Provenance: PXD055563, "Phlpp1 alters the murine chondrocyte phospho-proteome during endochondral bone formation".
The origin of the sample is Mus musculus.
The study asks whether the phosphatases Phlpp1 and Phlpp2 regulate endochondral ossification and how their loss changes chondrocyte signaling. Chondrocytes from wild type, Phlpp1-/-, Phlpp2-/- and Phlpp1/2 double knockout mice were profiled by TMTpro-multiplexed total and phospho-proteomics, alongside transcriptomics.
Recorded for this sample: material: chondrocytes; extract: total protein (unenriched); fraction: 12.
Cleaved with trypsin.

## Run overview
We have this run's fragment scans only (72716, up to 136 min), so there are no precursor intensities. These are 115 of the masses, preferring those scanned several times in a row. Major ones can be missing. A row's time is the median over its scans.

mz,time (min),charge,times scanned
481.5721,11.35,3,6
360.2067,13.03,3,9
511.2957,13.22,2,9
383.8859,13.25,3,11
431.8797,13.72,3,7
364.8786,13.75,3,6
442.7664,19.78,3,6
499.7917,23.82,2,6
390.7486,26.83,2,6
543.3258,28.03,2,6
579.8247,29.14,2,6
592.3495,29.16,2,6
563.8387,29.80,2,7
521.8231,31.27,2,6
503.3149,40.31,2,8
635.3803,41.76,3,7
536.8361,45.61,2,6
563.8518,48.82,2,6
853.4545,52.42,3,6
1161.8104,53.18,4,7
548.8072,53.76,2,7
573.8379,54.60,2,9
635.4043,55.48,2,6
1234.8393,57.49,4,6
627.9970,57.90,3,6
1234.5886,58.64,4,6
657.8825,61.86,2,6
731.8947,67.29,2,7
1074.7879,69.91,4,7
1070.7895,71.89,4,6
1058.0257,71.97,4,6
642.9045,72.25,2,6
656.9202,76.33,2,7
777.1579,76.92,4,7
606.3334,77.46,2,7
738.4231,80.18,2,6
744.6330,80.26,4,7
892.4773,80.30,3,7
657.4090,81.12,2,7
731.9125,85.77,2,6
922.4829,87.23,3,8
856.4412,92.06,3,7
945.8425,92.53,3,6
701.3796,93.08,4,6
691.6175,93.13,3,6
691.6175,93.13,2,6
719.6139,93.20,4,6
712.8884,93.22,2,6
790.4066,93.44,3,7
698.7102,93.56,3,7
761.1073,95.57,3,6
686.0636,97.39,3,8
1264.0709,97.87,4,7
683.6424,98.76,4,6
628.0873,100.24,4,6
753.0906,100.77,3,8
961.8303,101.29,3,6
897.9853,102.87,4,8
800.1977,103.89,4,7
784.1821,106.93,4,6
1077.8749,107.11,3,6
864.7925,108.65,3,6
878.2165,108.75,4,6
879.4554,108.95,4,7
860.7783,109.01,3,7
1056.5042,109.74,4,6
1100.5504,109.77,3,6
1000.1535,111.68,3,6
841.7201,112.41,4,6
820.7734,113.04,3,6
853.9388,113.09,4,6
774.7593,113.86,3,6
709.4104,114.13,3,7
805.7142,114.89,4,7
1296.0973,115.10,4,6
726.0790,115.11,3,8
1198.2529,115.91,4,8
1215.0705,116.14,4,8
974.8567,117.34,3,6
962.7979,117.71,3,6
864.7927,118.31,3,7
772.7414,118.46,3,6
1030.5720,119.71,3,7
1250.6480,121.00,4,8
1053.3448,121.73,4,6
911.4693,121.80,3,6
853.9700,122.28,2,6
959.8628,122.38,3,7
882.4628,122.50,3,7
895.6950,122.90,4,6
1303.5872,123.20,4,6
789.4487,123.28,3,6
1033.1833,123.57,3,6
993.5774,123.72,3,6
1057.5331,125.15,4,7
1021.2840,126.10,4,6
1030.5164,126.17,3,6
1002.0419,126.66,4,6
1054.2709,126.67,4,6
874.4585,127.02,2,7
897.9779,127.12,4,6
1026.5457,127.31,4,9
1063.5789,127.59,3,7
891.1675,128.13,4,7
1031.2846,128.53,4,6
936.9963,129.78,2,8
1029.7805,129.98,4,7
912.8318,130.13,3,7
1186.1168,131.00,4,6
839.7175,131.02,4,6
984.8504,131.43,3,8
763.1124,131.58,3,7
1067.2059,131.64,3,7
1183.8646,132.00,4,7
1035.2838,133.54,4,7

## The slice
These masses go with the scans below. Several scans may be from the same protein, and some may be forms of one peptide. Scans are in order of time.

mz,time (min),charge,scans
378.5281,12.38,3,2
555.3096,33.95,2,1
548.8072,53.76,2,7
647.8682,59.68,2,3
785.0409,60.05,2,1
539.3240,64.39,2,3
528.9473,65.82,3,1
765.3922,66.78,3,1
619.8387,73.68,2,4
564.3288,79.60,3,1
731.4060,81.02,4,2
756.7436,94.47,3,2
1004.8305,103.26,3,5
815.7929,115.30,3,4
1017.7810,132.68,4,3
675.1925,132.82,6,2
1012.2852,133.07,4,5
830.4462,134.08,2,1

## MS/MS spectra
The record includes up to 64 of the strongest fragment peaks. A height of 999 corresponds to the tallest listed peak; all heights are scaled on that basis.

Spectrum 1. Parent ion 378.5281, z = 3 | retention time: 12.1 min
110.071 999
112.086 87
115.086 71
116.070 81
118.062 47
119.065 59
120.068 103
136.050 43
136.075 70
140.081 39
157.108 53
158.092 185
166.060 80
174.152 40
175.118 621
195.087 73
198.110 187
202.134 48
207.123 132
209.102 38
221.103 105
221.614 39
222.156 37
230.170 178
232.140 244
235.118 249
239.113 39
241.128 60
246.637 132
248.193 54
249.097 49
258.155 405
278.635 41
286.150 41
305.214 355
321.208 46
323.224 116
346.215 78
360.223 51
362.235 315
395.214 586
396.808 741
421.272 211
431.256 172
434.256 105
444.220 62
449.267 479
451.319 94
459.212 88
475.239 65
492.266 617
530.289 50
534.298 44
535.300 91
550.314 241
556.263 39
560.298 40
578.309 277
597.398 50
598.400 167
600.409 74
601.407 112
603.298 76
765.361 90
Peak labels: 175.118 (y1); 459.212 (y3); 556.263 (y4); 278.635 (y4 2+); 362.235 (b1); 449.267 (b2); 578.309 (b3); 157.108 (y1-H2O); 158.092 (y1-NH3); 258.155 (y2-CH4SO); 395.214 (y3-CH4SO); 492.266 (y4-CH4SO); 246.637 (y4-CH4SO 2+); 431.256 (b2-H2O); 560.298 (b3-H2O); 421.272 (a2); 550.314 (a3); 110.071 (imm. H); 112.086 (imm. R-NH3); 305.214 (whole tag)
Interpretation: (tmtpro)-GSEPHM(ox)R
Estimated confidence: very high

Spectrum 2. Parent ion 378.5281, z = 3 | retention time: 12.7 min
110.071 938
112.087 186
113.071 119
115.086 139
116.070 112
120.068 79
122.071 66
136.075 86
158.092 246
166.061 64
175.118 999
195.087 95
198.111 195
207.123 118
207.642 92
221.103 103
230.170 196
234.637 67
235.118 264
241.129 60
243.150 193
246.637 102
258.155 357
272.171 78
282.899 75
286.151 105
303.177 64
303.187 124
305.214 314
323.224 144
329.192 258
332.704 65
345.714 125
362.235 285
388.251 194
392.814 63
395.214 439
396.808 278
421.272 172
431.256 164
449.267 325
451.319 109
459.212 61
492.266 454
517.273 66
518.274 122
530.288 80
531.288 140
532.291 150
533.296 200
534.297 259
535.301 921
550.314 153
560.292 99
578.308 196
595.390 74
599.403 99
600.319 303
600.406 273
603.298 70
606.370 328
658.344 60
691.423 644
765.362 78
Same precursor as scan 1. Shared peaks include scan 1's b1, b2, b3, y1 and y3.
Peak labels: 175.118 (y1); 459.212 (y3); 362.235 (b1); 449.267 (b2); 578.308 (b3); 158.092 (y1-NH3); 258.155 (y2-CH4SO); 395.214 (y3-CH4SO); 492.266 (y4-CH4SO); 431.256 (b2-H2O); 421.272 (a2); 550.314 (a3); 110.071 (imm. H); 112.087 (imm. R-NH3); 305.214 (whole tag)
Interpretation: (tmtpro)-GSEPHM(ox)R
Estimated confidence: high

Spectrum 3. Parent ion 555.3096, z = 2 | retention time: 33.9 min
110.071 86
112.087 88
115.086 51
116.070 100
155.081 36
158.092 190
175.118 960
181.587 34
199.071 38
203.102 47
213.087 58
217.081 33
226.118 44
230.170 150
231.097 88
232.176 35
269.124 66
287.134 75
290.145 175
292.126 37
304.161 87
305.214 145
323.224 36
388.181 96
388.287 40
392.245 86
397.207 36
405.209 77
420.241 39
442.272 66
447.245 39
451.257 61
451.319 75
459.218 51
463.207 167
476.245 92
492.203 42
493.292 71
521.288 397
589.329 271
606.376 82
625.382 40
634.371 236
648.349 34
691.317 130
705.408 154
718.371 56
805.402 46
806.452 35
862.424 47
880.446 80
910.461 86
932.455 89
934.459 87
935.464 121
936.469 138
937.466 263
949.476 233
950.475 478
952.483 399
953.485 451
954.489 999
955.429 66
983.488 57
Peak labels: 175.118 (y1); 304.161 (y2); 405.209 (y3); 476.245 (y4); 589.329 (y5); 718.371 (y6); 392.245 (b1); 521.288 (b2); 634.371 (b3); 705.408 (b4); 806.452 (b5); 158.092 (y1-NH3); 287.134 (y2-NH3); 388.181 (y3-NH3); 459.218 (y4-NH3); 493.292 (a2); 606.376 (a3); 112.087 (imm. R-NH3); 305.214 (whole tag)
Interpretation: (tmtpro)-SEIATER
Estimated confidence: very high

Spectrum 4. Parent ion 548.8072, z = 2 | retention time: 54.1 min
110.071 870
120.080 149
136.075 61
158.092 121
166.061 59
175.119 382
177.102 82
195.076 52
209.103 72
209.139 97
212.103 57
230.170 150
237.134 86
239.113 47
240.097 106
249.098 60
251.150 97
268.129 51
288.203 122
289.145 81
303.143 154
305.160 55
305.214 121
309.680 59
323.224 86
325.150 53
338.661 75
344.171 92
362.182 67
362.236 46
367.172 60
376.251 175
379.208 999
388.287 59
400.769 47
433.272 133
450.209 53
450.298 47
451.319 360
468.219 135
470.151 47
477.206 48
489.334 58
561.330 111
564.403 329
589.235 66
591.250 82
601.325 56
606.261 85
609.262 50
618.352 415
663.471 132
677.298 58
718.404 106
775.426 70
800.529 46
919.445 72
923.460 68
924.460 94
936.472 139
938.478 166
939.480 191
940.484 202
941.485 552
Peak labels: 175.119 (y1); 379.208 (y3); 376.251 (b1); 489.334 (b2); 718.404 (b4); 775.426 (b5); 158.092 (y1-NH3); 305.160 (y2-NH3); 362.182 (y3-NH3); 477.206 (y4-NH3); 591.250 (y5-NH3); 120.080 (imm. F); 305.214 (whole tag)
Interpretation: (tmtpro)-AINDGFR
Estimated confidence: high

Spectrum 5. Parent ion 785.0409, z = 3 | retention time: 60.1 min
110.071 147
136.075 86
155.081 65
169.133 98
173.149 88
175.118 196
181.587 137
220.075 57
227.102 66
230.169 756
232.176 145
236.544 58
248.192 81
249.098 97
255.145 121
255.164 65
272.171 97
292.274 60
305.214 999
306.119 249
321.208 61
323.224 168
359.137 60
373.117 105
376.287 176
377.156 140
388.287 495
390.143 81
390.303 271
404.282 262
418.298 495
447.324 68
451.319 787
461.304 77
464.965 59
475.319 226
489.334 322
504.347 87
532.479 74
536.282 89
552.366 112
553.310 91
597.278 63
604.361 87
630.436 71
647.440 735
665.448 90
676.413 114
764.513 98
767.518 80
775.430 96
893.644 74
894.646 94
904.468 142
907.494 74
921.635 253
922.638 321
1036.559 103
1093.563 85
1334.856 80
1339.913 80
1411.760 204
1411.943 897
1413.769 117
Peak labels: no ion series assigned
Interpretation: unassigned

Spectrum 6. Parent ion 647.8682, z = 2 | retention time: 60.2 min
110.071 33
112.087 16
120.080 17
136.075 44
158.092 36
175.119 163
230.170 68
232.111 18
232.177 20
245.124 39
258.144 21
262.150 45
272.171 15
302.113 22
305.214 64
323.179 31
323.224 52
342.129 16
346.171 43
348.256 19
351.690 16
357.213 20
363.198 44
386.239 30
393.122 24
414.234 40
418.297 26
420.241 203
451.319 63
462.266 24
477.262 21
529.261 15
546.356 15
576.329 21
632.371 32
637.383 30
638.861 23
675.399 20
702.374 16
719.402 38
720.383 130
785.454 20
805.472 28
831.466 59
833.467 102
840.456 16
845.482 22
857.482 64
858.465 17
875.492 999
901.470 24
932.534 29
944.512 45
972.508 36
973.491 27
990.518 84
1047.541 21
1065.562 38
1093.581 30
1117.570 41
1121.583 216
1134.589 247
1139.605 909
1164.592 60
Peak labels: 175.119 (y1); 262.150 (y2); 363.198 (y3); 462.266 (y4); 632.371 (y6); 719.402 (y7); 875.492 (y9); 420.241 (b1); 477.262 (b2); 576.329 (b3); 720.383 (b5); 833.467 (b6); 932.534 (b7); 158.092 (y1-NH3); 245.124 (y2-NH3); 346.171 (y3-NH3); 351.690 (y7-NH3 2+); 857.482 (y9-H2O); 858.465 (y9-NH3); 702.374 (b5-H2O); 805.472 (a6); 638.861 (precursor-H2O 2+); 258.144 (internal SGL); 357.213 (internal VSGL); 112.087 (imm. R-NH3); 305.214 (whole tag)
Interpretation: (tmtpro)-N(deam)GVSGLVTSR
Estimated confidence: very high

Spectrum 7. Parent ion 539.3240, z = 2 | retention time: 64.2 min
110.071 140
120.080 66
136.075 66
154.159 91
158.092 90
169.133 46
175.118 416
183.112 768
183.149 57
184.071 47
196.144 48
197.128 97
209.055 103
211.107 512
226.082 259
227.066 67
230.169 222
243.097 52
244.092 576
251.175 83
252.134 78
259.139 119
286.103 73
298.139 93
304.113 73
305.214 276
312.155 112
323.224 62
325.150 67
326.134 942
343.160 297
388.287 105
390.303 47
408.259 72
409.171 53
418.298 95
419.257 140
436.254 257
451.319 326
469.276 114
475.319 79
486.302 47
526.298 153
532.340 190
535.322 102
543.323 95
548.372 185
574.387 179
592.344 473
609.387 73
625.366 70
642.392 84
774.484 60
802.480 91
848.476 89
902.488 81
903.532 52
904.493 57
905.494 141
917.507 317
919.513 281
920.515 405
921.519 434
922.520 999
Peak labels: 175.118 (y1); 486.302 (y4); 543.323 (y5); 642.392 (y6); 436.254 (b1); 535.322 (b2); 592.344 (b3); 802.480 (b5); 903.532 (b6); 158.092 (y1-NH3); 259.139 (y2-NH3); 469.276 (y4-NH3); 526.298 (y5-NH3); 625.366 (y6-NH3); 408.259 (a1); 774.484 (a5); 305.214 (whole tag)
Interpretation: (tmtpro)-MVGPLTR
Estimated confidence: very high

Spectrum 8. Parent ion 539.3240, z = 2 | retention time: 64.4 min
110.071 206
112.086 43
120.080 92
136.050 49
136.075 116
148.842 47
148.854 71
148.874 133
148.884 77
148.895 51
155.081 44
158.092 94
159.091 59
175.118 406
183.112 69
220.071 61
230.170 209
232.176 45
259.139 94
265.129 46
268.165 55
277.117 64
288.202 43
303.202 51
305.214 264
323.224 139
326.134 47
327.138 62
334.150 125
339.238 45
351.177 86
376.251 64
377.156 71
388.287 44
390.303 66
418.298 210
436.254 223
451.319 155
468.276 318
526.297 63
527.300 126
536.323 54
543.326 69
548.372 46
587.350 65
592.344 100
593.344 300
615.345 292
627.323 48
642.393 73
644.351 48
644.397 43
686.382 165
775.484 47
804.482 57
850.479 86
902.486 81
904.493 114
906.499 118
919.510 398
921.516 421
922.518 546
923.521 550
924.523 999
Same precursor as scan 7 and at about the same time. The peaks in common include that scan's b1, b3, y1, y5 and y6.
Peak labels: 175.118 (y1); 543.326 (y5); 642.393 (y6); 436.254 (b1); 592.344 (b3); 158.092 (y1-NH3); 259.139 (y2-NH3); 526.297 (y5-NH3); 112.086 (imm. R-NH3); 305.214 (whole tag)
Interpretation: (tmtpro)-MVGPLTR
Estimated confidence: high

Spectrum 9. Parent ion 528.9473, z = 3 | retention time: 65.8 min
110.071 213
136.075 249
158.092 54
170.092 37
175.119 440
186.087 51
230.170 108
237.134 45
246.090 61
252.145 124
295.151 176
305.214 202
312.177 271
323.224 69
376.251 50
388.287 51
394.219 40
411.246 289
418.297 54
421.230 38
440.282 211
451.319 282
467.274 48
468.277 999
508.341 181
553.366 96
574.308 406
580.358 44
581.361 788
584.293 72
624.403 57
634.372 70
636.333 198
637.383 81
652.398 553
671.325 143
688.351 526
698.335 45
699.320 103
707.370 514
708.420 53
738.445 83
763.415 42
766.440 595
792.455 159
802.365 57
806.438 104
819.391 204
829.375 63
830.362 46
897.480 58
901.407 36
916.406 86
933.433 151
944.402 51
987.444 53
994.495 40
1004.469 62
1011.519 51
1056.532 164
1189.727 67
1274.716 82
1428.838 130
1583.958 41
Peak labels: 175.119 (y1); 312.177 (y2); 411.246 (y3); 574.308 (y4); 688.351 (y5); 819.391 (y6); 933.433 (y7); 1004.469 (y8); 468.277 (b1); 581.361 (b2); 652.398 (b3); 766.440 (b4); 897.480 (b5); 1011.519 (b6); 158.092 (y1-NH3); 295.151 (y2-NH3); 394.219 (y3-NH3); 671.325 (y5-NH3); 802.365 (y6-NH3); 916.406 (y7-NH3); 987.444 (y8-NH3); 994.495 (b6-NH3); 440.282 (a1); 553.366 (a2); 624.403 (a3); 738.445 (a4); 186.087 (internal AN); 237.134 (internal VH); 246.090 (internal NM); 110.071 (imm. H); 136.075 (imm. Y); 305.214 (whole tag)
Interpretation: (tmtpro)-YLANMNYVHR
Estimated confidence: very high

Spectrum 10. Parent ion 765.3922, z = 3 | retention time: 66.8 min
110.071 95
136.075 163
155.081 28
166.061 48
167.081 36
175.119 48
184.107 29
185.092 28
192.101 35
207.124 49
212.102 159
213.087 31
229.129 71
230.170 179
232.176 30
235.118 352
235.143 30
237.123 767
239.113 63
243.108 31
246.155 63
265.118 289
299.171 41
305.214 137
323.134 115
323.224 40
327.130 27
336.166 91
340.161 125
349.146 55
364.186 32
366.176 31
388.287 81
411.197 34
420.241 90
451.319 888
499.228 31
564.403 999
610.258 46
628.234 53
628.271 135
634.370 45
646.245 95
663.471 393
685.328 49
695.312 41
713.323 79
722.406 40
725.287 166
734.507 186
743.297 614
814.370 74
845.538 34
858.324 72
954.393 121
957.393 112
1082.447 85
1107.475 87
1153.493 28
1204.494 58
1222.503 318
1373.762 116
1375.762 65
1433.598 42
Peak labels: 451.319 (y1); 564.403 (y2); 663.471 (y3); 734.507 (y4); 265.118 (b2); 364.186 (b3); 713.323 (b6); 814.370 (b7); 845.538 (y5-NH3); 695.312 (b6-H2O); 237.123 (a2); 685.328 (a6); 184.107 (internal PN-CO); 185.092 (internal DP-CO); 207.124 (internal PH-CO); 212.102 (internal PN); 213.087 (internal DP); 235.118 (internal PH); 239.113 (internal HT); 243.108 (internal NQ); 299.171 (internal QAV); 327.130 (internal DPN); 336.166 (internal PHT); 340.161 (internal PNQ); 411.197 (internal PNQA); 499.228 (internal PHTY); 628.271 (internal PHTYE); 743.297 (internal PHTYED); 110.071 (imm. H); 136.075 (imm. Y); 305.214 (whole tag)
Interpretation: TYVDPHTYEDPNQAVLK(tmtpro)
Estimated confidence: very high

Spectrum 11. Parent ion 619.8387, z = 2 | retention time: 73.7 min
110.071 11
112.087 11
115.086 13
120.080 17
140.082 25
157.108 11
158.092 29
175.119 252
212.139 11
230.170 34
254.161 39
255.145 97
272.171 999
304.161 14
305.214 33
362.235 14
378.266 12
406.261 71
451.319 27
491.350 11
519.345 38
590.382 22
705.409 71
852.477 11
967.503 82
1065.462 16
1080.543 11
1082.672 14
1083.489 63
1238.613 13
Peak labels: 175.119 (y1); 272.171 (y2); 406.261 (b1); 519.345 (b2); 590.382 (b3); 705.409 (b4); 852.477 (b5); 967.503 (b6); 157.108 (y1-H2O); 158.092 (y1-NH3); 254.161 (y2-H2O); 255.145 (y2-NH3); 378.266 (a1); 491.350 (a2); 112.087 (imm. R-NH3); 120.080 (imm. F); 305.214 (whole tag)
Interpretation: (tmtpro)-TLADFDPR
Estimated confidence: very high

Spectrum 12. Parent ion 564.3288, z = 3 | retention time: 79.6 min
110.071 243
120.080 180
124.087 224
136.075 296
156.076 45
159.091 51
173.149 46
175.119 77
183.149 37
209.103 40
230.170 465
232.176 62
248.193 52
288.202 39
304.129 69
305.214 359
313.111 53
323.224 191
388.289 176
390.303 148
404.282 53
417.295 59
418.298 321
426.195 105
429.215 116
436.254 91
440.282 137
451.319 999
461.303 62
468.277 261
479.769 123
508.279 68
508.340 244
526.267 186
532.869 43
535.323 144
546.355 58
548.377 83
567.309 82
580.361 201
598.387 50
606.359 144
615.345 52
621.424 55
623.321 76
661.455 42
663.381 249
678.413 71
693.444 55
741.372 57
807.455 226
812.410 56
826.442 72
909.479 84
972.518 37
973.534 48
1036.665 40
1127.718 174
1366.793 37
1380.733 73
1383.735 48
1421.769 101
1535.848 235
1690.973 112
Peak labels: 451.319 (y1); 580.361 (y2); 693.444 (y3); 436.254 (b1); 535.323 (b2); 606.359 (b3); 663.381 (b4); 826.442 (b5); 909.479 (b6-H2O); 1690.973 (precursor); 136.075 (imm. Y); 305.214 (whole tag)
Interpretation: (tmtpro)-MVAGYTAIEK(tmtpro)
Estimated confidence: very high

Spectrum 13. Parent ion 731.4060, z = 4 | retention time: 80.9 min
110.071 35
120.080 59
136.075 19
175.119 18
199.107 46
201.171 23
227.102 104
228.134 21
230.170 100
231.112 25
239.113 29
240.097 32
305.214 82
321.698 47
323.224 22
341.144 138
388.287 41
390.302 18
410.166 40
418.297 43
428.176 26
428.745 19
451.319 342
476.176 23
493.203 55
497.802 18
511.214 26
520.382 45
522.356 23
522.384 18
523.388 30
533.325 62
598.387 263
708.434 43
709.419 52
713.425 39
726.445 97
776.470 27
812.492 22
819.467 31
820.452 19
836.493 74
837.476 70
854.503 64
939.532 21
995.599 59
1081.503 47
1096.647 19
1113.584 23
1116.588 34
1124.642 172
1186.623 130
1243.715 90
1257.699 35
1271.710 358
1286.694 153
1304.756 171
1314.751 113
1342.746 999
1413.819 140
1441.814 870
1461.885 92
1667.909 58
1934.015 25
Peak labels: 451.319 (y1); 598.387 (y2); 726.445 (y3); 854.503 (y4); 995.599 (b3); 1124.642 (b4); 1271.710 (b5); 1342.746 (b6); 1441.814 (b7); 1667.909 (b9); 708.434 (y3-H2O); 709.419 (y3-NH3); 836.493 (y4-H2O); 837.476 (y4-NH3); 1096.647 (a4); 1243.715 (a5); 1314.751 (a6); 1413.819 (a7); 199.107 (internal PE-CO); 227.102 (internal PE); 228.134 (internal VQ); 341.144 (internal PEN); 428.176 (internal PENS); 120.080 (imm. F); 305.214 (whole tag)
Interpretation: (tmtpro)-EK(tmtpro)EEFAVPENSTVQQFK(tmtpro)
Estimated confidence: very high

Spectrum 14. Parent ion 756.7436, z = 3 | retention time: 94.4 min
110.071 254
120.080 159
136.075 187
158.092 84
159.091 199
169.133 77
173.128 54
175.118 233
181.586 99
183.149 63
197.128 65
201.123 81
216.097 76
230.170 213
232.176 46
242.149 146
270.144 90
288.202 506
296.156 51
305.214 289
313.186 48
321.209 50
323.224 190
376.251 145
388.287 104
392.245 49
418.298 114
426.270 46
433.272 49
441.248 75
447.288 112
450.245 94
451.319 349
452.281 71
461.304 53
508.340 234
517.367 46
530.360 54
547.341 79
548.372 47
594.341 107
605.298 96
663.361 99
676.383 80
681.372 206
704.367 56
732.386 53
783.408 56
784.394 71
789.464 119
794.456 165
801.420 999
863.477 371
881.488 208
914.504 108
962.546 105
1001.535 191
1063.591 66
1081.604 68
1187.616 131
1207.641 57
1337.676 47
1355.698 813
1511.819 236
Peak labels: 175.118 (y1); 605.298 (y5); 704.367 (y6); 801.420 (y7); 914.504 (y8); 1001.535 (y9); 1187.616 (y10); 392.245 (b1); 594.341 (b3); 681.372 (b4); 794.456 (b5); 881.488 (b6); 1081.604 (b8); 158.092 (y1-NH3); 783.408 (y7-H2O); 784.394 (y7-NH3); 663.361 (b4-H2O); 863.477 (b6-H2O); 962.546 (b7-H2O); 1063.591 (b8-H2O); 159.091 (imm. W); 305.214 (whole tag)
Interpretation: (tmtpro)-STTSLSVTWSIPVSQQSR
Estimated confidence: very high

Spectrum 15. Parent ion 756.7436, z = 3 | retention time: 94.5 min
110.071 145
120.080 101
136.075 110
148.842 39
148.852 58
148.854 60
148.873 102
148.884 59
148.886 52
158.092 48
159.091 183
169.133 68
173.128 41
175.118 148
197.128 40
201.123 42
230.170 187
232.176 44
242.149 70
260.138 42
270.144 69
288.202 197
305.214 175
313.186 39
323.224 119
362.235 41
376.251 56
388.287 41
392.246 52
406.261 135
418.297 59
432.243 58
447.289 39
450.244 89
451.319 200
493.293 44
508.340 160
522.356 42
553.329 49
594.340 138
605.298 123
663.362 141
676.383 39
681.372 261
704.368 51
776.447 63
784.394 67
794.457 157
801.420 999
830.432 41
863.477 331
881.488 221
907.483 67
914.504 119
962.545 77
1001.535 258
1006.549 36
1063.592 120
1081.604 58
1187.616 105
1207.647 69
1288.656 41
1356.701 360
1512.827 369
The same precursor as scan 14 and at about the same time. Recurring here: that scan's b8, y1, y5, y6, y7, y8, y9 and y10.
Peak labels: 175.118 (y1); 605.298 (y5); 704.368 (y6); 801.420 (y7); 914.504 (y8); 1001.535 (y9); 1187.616 (y10); 1288.656 (y11); 392.246 (b1); 493.293 (b2); 594.340 (b3); 681.372 (b4); 794.457 (b5); 881.488 (b6); 1081.604 (b8); 158.092 (y1-NH3); 784.394 (y7-NH3); 663.362 (b4-H2O); 776.447 (b5-H2O); 863.477 (b6-H2O); 962.545 (b7-H2O); 1063.592 (b8-H2O); 169.133 (internal PV-CO); 173.128 (internal SL-CO); 197.128 (internal PV); 201.123 (internal SL); 159.091 (imm. W); 305.214 (whole tag)
Interpretation: (tmtpro)-STTSLSVTWSIPVSQQSR
Estimated confidence: very high

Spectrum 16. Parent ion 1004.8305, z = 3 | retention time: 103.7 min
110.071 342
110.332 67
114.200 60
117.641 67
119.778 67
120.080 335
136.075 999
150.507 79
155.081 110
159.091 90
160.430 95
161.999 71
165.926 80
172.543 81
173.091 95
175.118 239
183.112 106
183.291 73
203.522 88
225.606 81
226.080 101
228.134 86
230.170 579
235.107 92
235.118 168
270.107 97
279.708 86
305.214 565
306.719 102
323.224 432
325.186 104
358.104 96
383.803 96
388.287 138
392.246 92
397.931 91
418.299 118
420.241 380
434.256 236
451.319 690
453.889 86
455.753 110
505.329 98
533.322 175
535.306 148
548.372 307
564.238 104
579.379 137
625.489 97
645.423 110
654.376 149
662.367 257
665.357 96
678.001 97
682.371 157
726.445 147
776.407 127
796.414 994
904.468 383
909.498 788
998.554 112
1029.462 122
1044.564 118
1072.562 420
Peak labels: 451.319 (y1); 579.379 (y2); 726.445 (y3); 998.554 (y6); 434.256 (b1); 535.306 (b2); 682.371 (b3); 796.414 (b4); 909.498 (b5); 1072.562 (b6); 654.376 (a3); 1044.564 (a6); 228.134 (internal NL); 235.107 (internal YA); 120.080 (imm. F); 136.075 (imm. Y); 305.214 (whole tag)
Interpretation: (tmtpro)-ETFNLYYAESDVDYGTNFQK(tmtpro)
Estimated confidence: very high

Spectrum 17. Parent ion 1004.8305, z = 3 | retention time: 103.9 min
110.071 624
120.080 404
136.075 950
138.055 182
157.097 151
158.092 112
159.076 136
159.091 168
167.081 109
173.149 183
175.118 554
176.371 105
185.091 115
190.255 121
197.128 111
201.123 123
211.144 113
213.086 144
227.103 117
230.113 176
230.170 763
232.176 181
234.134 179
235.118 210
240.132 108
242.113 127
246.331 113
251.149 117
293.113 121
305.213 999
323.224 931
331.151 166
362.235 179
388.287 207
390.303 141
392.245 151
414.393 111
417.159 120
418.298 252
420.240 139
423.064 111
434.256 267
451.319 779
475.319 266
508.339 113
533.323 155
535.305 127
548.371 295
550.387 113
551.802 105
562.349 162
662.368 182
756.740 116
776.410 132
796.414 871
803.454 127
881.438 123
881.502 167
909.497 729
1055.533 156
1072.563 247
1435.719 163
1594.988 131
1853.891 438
The same precursor as scan 16 and at about the same time. Recurring here: scan 16's b1, b2, b4, b5, b6 and y1.
Peak labels: 451.319 (y1); 434.256 (b1); 535.305 (b2); 796.414 (b4); 909.497 (b5); 1072.563 (b6); 1435.719 (b9); 562.349 (y2-NH3); 1055.533 (b6-NH3); 881.502 (a5); 417.159 (internal SDVD); 120.080 (imm. F); 136.075 (imm. Y); 305.213 (whole tag)
Interpretation: (tmtpro)-ETFNLYYAESDVDYGTNFQK(tmtpro)
Estimated confidence: high

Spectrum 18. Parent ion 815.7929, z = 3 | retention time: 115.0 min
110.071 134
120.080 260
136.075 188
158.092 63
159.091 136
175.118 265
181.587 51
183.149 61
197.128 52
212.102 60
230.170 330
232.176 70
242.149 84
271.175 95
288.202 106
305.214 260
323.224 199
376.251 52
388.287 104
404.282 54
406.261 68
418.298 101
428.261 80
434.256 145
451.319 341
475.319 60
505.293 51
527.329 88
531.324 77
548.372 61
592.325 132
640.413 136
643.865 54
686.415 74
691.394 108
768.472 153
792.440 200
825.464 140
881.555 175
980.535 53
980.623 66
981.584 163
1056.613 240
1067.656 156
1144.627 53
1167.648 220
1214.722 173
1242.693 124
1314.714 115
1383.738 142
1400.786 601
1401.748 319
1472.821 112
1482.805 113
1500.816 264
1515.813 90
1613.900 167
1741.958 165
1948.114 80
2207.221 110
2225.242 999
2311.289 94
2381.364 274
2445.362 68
Peak labels: 175.118 (y1); 288.202 (y2); 434.256 (b1); 981.584 (b3); 1167.648 (b5); 1314.714 (b6); 1401.748 (b7); 1500.816 (b8); 1613.900 (b9); 1741.958 (b10); 158.092 (y1-NH3); 271.175 (y2-NH3); 428.261 (y4-CH4SO); 527.329 (y5-CH4SO); 640.413 (y6-CH4SO); 768.472 (y7-CH4SO); 881.555 (y8-CH4SO); 980.623 (y9-CH4SO); 1067.656 (y10-CH4SO); 1214.722 (y11-CH4SO); 1400.786 (y13-CH4SO); 1515.813 (y14-CH4SO); 1948.114 (y15-CH4SO); 1383.738 (b7-H2O); 1482.805 (b8-H2O); 406.261 (a1); 1472.821 (a8); 2445.362 (precursor); 120.080 (imm. F); 305.214 (whole tag)
Interpretation: (tmtpro)-EK(tmtpro)DGEFSVLQLVGM(ox)LR
Estimated confidence: very high

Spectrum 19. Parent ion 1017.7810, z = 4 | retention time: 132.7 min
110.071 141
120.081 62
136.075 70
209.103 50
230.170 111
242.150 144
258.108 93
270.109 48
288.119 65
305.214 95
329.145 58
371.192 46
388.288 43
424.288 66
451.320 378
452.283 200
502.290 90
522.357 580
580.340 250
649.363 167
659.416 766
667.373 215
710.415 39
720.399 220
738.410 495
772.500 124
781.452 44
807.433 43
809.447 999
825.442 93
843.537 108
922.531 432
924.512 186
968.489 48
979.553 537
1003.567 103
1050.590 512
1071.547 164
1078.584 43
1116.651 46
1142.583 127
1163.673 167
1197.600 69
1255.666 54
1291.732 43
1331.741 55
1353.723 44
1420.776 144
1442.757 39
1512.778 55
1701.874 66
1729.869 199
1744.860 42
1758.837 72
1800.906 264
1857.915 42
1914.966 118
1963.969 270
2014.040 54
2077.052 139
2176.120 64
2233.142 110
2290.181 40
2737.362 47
Peak labels: 451.320 (y1); 522.357 (y2); 659.416 (y3); 772.500 (y4); 843.537 (y5); 1003.567 (y6); 502.290 (y6 2+); 1116.651 (y7); 1331.741 (y9); 452.283 (b1); 580.340 (b2); 667.373 (b3); 738.410 (b4); 809.447 (b5); 922.531 (b6); 979.553 (b7); 1050.590 (b8); 1163.673 (b9); 1291.732 (b10); 1420.776 (b11); 1729.869 (b14); 1800.906 (b15); 1963.969 (b16); 2077.052 (b17); 2176.120 (b18); 2233.142 (b19); 2737.362 (b23); 649.363 (b3-H2O); 720.399 (b4-H2O); 424.288 (a1); 710.415 (a4); 781.452 (a5); 1701.874 (a14); 209.103 (internal HA); 242.150 (internal LQ); 258.108 (internal QE); 270.109 (internal EAS-H2O); 288.119 (internal EAS); 329.145 (internal QEA); 371.192 (internal LQE); 110.071 (imm. H); 120.081 (imm. F); 136.075 (imm. Y); 305.214 (whole tag)
Interpretation: (tmtpro)-FQSAAIGALQEASEAYLVGLFEDTNLC(cam)AIHAK(tmtpro) with a sodium ion in place of a proton (+21.982 Da) (unlocalised)
Estimated confidence: high

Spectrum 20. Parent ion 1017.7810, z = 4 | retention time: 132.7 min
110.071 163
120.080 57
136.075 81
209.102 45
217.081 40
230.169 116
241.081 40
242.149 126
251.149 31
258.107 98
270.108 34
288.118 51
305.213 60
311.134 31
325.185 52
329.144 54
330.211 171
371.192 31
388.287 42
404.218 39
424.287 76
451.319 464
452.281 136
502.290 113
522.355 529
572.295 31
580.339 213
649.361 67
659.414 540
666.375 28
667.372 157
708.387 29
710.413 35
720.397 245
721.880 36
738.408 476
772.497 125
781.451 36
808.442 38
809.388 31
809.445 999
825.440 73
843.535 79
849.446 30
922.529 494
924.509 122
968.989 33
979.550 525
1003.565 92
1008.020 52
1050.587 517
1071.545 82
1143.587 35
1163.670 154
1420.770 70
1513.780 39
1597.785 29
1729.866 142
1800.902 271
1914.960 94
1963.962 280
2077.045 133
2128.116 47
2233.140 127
Same precursor as scan 19 and at about the same time. A modification may sit on another residue here, which would move the fragments between the two sites. The peaks in common include that scan's b19, y1, y2, y3, y4, y5, y6 and y6 2+.
Peak labels: 451.319 (y1); 522.355 (y2); 659.414 (y3); 330.211 (y3 2+); 772.497 (y4); 843.535 (y5); 1003.565 (y6); 502.290 (y6 2+); 666.375 (y9 2+); 452.281 (b1); 580.339 (b2); 667.372 (b3); 738.408 (b4); 809.445 (b5); 922.529 (b6); 979.550 (b7); 1050.587 (b8); 1163.670 (b9); 1513.780 (b12); 1729.866 (b14); 1800.902 (b15); 1963.962 (b16); 2077.045 (b17); 2233.140 (b19); 649.361 (b3-H2O); 720.397 (b4-H2O); 424.287 (a1); 710.413 (a4); 781.451 (a5); 209.102 (internal HA); 217.081 (internal SE); 242.149 (internal LQ); 251.149 (internal IH); 270.108 (internal ASE-H2O); 288.118 (internal ASE); 110.071 (imm. H); 120.080 (imm. F); 136.075 (imm. Y); 305.213 (whole tag)
Interpretation: (tmtpro)-FQSAAIGALQEASEAYLVGLFEDTNLC(cam)AIHAK(tmtpro) with a sodium ion in place of a proton (+21.982 Da); the site is not settled
Estimated confidence: high

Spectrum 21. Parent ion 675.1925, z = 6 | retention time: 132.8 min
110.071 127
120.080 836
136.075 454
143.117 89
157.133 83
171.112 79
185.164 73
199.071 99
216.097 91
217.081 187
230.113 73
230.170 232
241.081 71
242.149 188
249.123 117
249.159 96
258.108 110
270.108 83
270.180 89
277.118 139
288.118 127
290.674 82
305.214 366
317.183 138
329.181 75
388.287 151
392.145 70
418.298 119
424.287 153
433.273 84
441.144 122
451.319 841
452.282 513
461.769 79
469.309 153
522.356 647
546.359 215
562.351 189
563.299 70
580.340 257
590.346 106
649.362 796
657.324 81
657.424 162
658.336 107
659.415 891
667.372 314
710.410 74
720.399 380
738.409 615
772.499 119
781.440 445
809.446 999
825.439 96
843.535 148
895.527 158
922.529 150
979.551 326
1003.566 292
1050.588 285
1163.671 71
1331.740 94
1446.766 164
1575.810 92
Against scan 19, the neutral mass is about 21.98 Da lighter. Shared peaks include scan 19's b9, y1, y2, y3, y4, y5, y6 and y9.
Peak labels: 451.319 (y1); 522.356 (y2); 659.415 (y3); 772.499 (y4); 843.535 (y5); 1003.566 (y6); 1331.740 (y9); 1446.766 (y10); 1575.810 (y11); 452.282 (b1); 580.340 (b2); 667.372 (b3); 738.409 (b4); 809.446 (b5); 922.529 (b6); 979.551 (b7); 1050.588 (b8); 1163.671 (b9); 649.362 (b3-H2O); 720.399 (b4-H2O); 424.287 (a1); 710.410 (a4); 143.117 (internal IG-CO); 171.112 (internal IG); 199.071 (internal SE-H2O); 216.097 (internal QS); 217.081 (internal SE); 230.113 (internal SAA); 242.149 (internal LQ); 249.123 (internal FE-CO); 258.108 (internal QE); 270.108 (internal EAS-H2O); 270.180 (internal LVG); 277.118 (internal FE); 288.118 (internal EAS); 329.181 (internal TNL); 392.145 (internal FED); 110.071 (imm. H); 120.080 (imm. F); 136.075 (imm. Y); 305.214 (whole tag)
Interpretation: (tmtpro)-FQSAAIGALQEASEAYLVGLFEDTNLC(cam)AIHAK(tmtpro)
Estimated confidence: very high

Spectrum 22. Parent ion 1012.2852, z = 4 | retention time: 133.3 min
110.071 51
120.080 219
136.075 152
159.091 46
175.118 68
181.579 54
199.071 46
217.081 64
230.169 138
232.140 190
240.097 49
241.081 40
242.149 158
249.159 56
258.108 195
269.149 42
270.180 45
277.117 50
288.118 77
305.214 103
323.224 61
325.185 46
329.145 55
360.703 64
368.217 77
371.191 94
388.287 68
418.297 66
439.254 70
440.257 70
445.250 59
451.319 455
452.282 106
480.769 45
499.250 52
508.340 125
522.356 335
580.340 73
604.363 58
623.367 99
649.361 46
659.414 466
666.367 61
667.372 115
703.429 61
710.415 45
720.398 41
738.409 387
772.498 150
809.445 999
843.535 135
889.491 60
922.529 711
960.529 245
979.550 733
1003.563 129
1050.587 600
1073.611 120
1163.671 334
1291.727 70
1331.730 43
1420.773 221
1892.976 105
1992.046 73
Same neutral mass as scan 21, at another charge and at about the same time. Recurring here: that scan's b9, y1, y2, y3, y4, y5, y6 and y9.
Peak labels: 451.319 (y1); 522.356 (y2); 659.414 (y3); 772.498 (y4); 843.535 (y5); 1003.563 (y6); 1331.730 (y9); 666.367 (y9 2+); 1892.976 (y14); 1992.046 (y15); 452.282 (b1); 580.340 (b2); 667.372 (b3); 738.409 (b4); 809.445 (b5); 922.529 (b6); 979.550 (b7); 1050.587 (b8); 1163.671 (b9); 1291.727 (b10); 1420.773 (b11); 649.361 (b3-H2O); 720.398 (b4-H2O); 710.415 (a4); 199.071 (internal SE-H2O); 217.081 (internal SE); 240.097 (internal QE-H2O); 242.149 (internal LQ); 258.108 (internal QE); 270.180 (internal LVG); 277.117 (internal FE); 288.118 (internal EAS); 329.145 (internal QEA); 371.191 (internal LQE); 110.071 (imm. H); 120.080 (imm. F); 136.075 (imm. Y); 305.214 (whole tag)
Interpretation: (tmtpro)-FQSAAIGALQEASEAYLVGLFEDTNLC(cam)AIHAK(tmtpro)
Estimated confidence: very high

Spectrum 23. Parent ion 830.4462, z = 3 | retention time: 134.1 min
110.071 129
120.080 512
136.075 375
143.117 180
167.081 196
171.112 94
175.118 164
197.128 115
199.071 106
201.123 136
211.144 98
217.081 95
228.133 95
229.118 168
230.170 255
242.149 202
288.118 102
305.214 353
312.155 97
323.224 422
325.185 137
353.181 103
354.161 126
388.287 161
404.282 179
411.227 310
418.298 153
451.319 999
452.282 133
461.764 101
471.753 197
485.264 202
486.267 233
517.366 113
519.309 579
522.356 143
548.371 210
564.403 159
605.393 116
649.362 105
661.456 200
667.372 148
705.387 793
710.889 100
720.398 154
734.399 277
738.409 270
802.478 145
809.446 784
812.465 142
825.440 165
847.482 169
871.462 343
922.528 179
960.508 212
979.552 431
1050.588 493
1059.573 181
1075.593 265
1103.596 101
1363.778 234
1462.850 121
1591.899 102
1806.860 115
Relative to scan 21, this peptide measures about 1556.79 Da lighter. The peaks in common include that scan's b1, b3, b4, b5, b6, b7 and b8.
Peak labels: 452.282 (b1); 667.372 (b3); 738.409 (b4); 809.446 (b5); 922.528 (b6); 979.552 (b7); 1050.588 (b8); 649.362 (b3-H2O); 720.398 (b4-H2O); 242.149 (internal AIG); 288.118 (internal EAS); 120.080 (imm. F); 136.075 (imm. Y); 305.214 (whole tag)
Interpretation: (tmtpro)-FQSAAIGALQEASEAYLVGLF
Estimated confidence: high

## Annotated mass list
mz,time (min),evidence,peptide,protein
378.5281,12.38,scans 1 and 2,(tmtpro)-GSEPHM(ox)R,Phip
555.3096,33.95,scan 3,(tmtpro)-SEIATER,Phip
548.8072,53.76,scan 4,(tmtpro)-AINDGFR,Epha2
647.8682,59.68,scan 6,(tmtpro)-N(deam)GVSGLVTSR,Epha2
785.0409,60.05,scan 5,not assigned,-
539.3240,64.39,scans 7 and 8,(tmtpro)-MVGPLTR,Epha2
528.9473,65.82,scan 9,(tmtpro)-YLANMNYVHR,Epha2
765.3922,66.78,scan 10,TYVDPHTYEDPNQAVLK(tmtpro),Epha2
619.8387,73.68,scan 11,(tmtpro)-TLADFDPR,Epha2
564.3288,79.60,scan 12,(tmtpro)-MVAGYTAIEK(tmtpro),Epha2
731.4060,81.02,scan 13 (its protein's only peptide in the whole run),(tmtpro)-EK(tmtpro)EEFAVPENSTVQQFK(tmtpro),Ubqln2 (rests on one peptide)
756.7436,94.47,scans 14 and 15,(tmtpro)-STTSLSVTWSIPVSQQSR,Epha2
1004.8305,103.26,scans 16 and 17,(tmtpro)-ETFNLYYAESDVDYGTNFQK(tmtpro),Epha2
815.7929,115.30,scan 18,(tmtpro)-EK(tmtpro)DGEFSVLQLVGM(ox)LR,Epha2
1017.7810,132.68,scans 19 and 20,"(tmtpro)-FQSAAIGALQEASEAYLVGLFEDTNLC(cam)AIHAK(tmtpro), carrying a sodium ion in place of a proton (+21.982 Da) at an undetermined site",H3-3a (or a close relative)
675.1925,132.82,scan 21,(tmtpro)-FQSAAIGALQEASEAYLVGLFEDTNLC(cam)AIHAK(tmtpro),H3-3a (or a close relative)
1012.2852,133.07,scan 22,(tmtpro)-FQSAAIGALQEASEAYLVGLFEDTNLC(cam)AIHAK(tmtpro),H3-3a (or a close relative)
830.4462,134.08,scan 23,(tmtpro)-FQSAAIGALQEASEAYLVGLF,H3-3a (or a close relative)

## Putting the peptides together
- Scans 1, 2 and 3: 2 peptides of PH-interacting protein (Phip, Q8VDD9). These scans cover residues 708-714 and 1761-1767 of its 1821 residues.
- Scans 4, 6, 7, 8, 9, 10, 11, 12, 14, 15, 16, 17 and 18: 10 peptides of Ephrin type-A receptor 2 (Epha2, Q03145). These scans cover residues 116-135, 168-174, 417-426, 449-466, 588-604, 707-722, 730-739, 830-836, 884-891 and 927-936 of its 977 residues.
- Scans 19, 20, 21, 22 and 23: 2 peptides of Histone H3.3 (H3-3a, P84244). These scans cover residues 85-116 of its 136 residues. Each could also come from a close relative.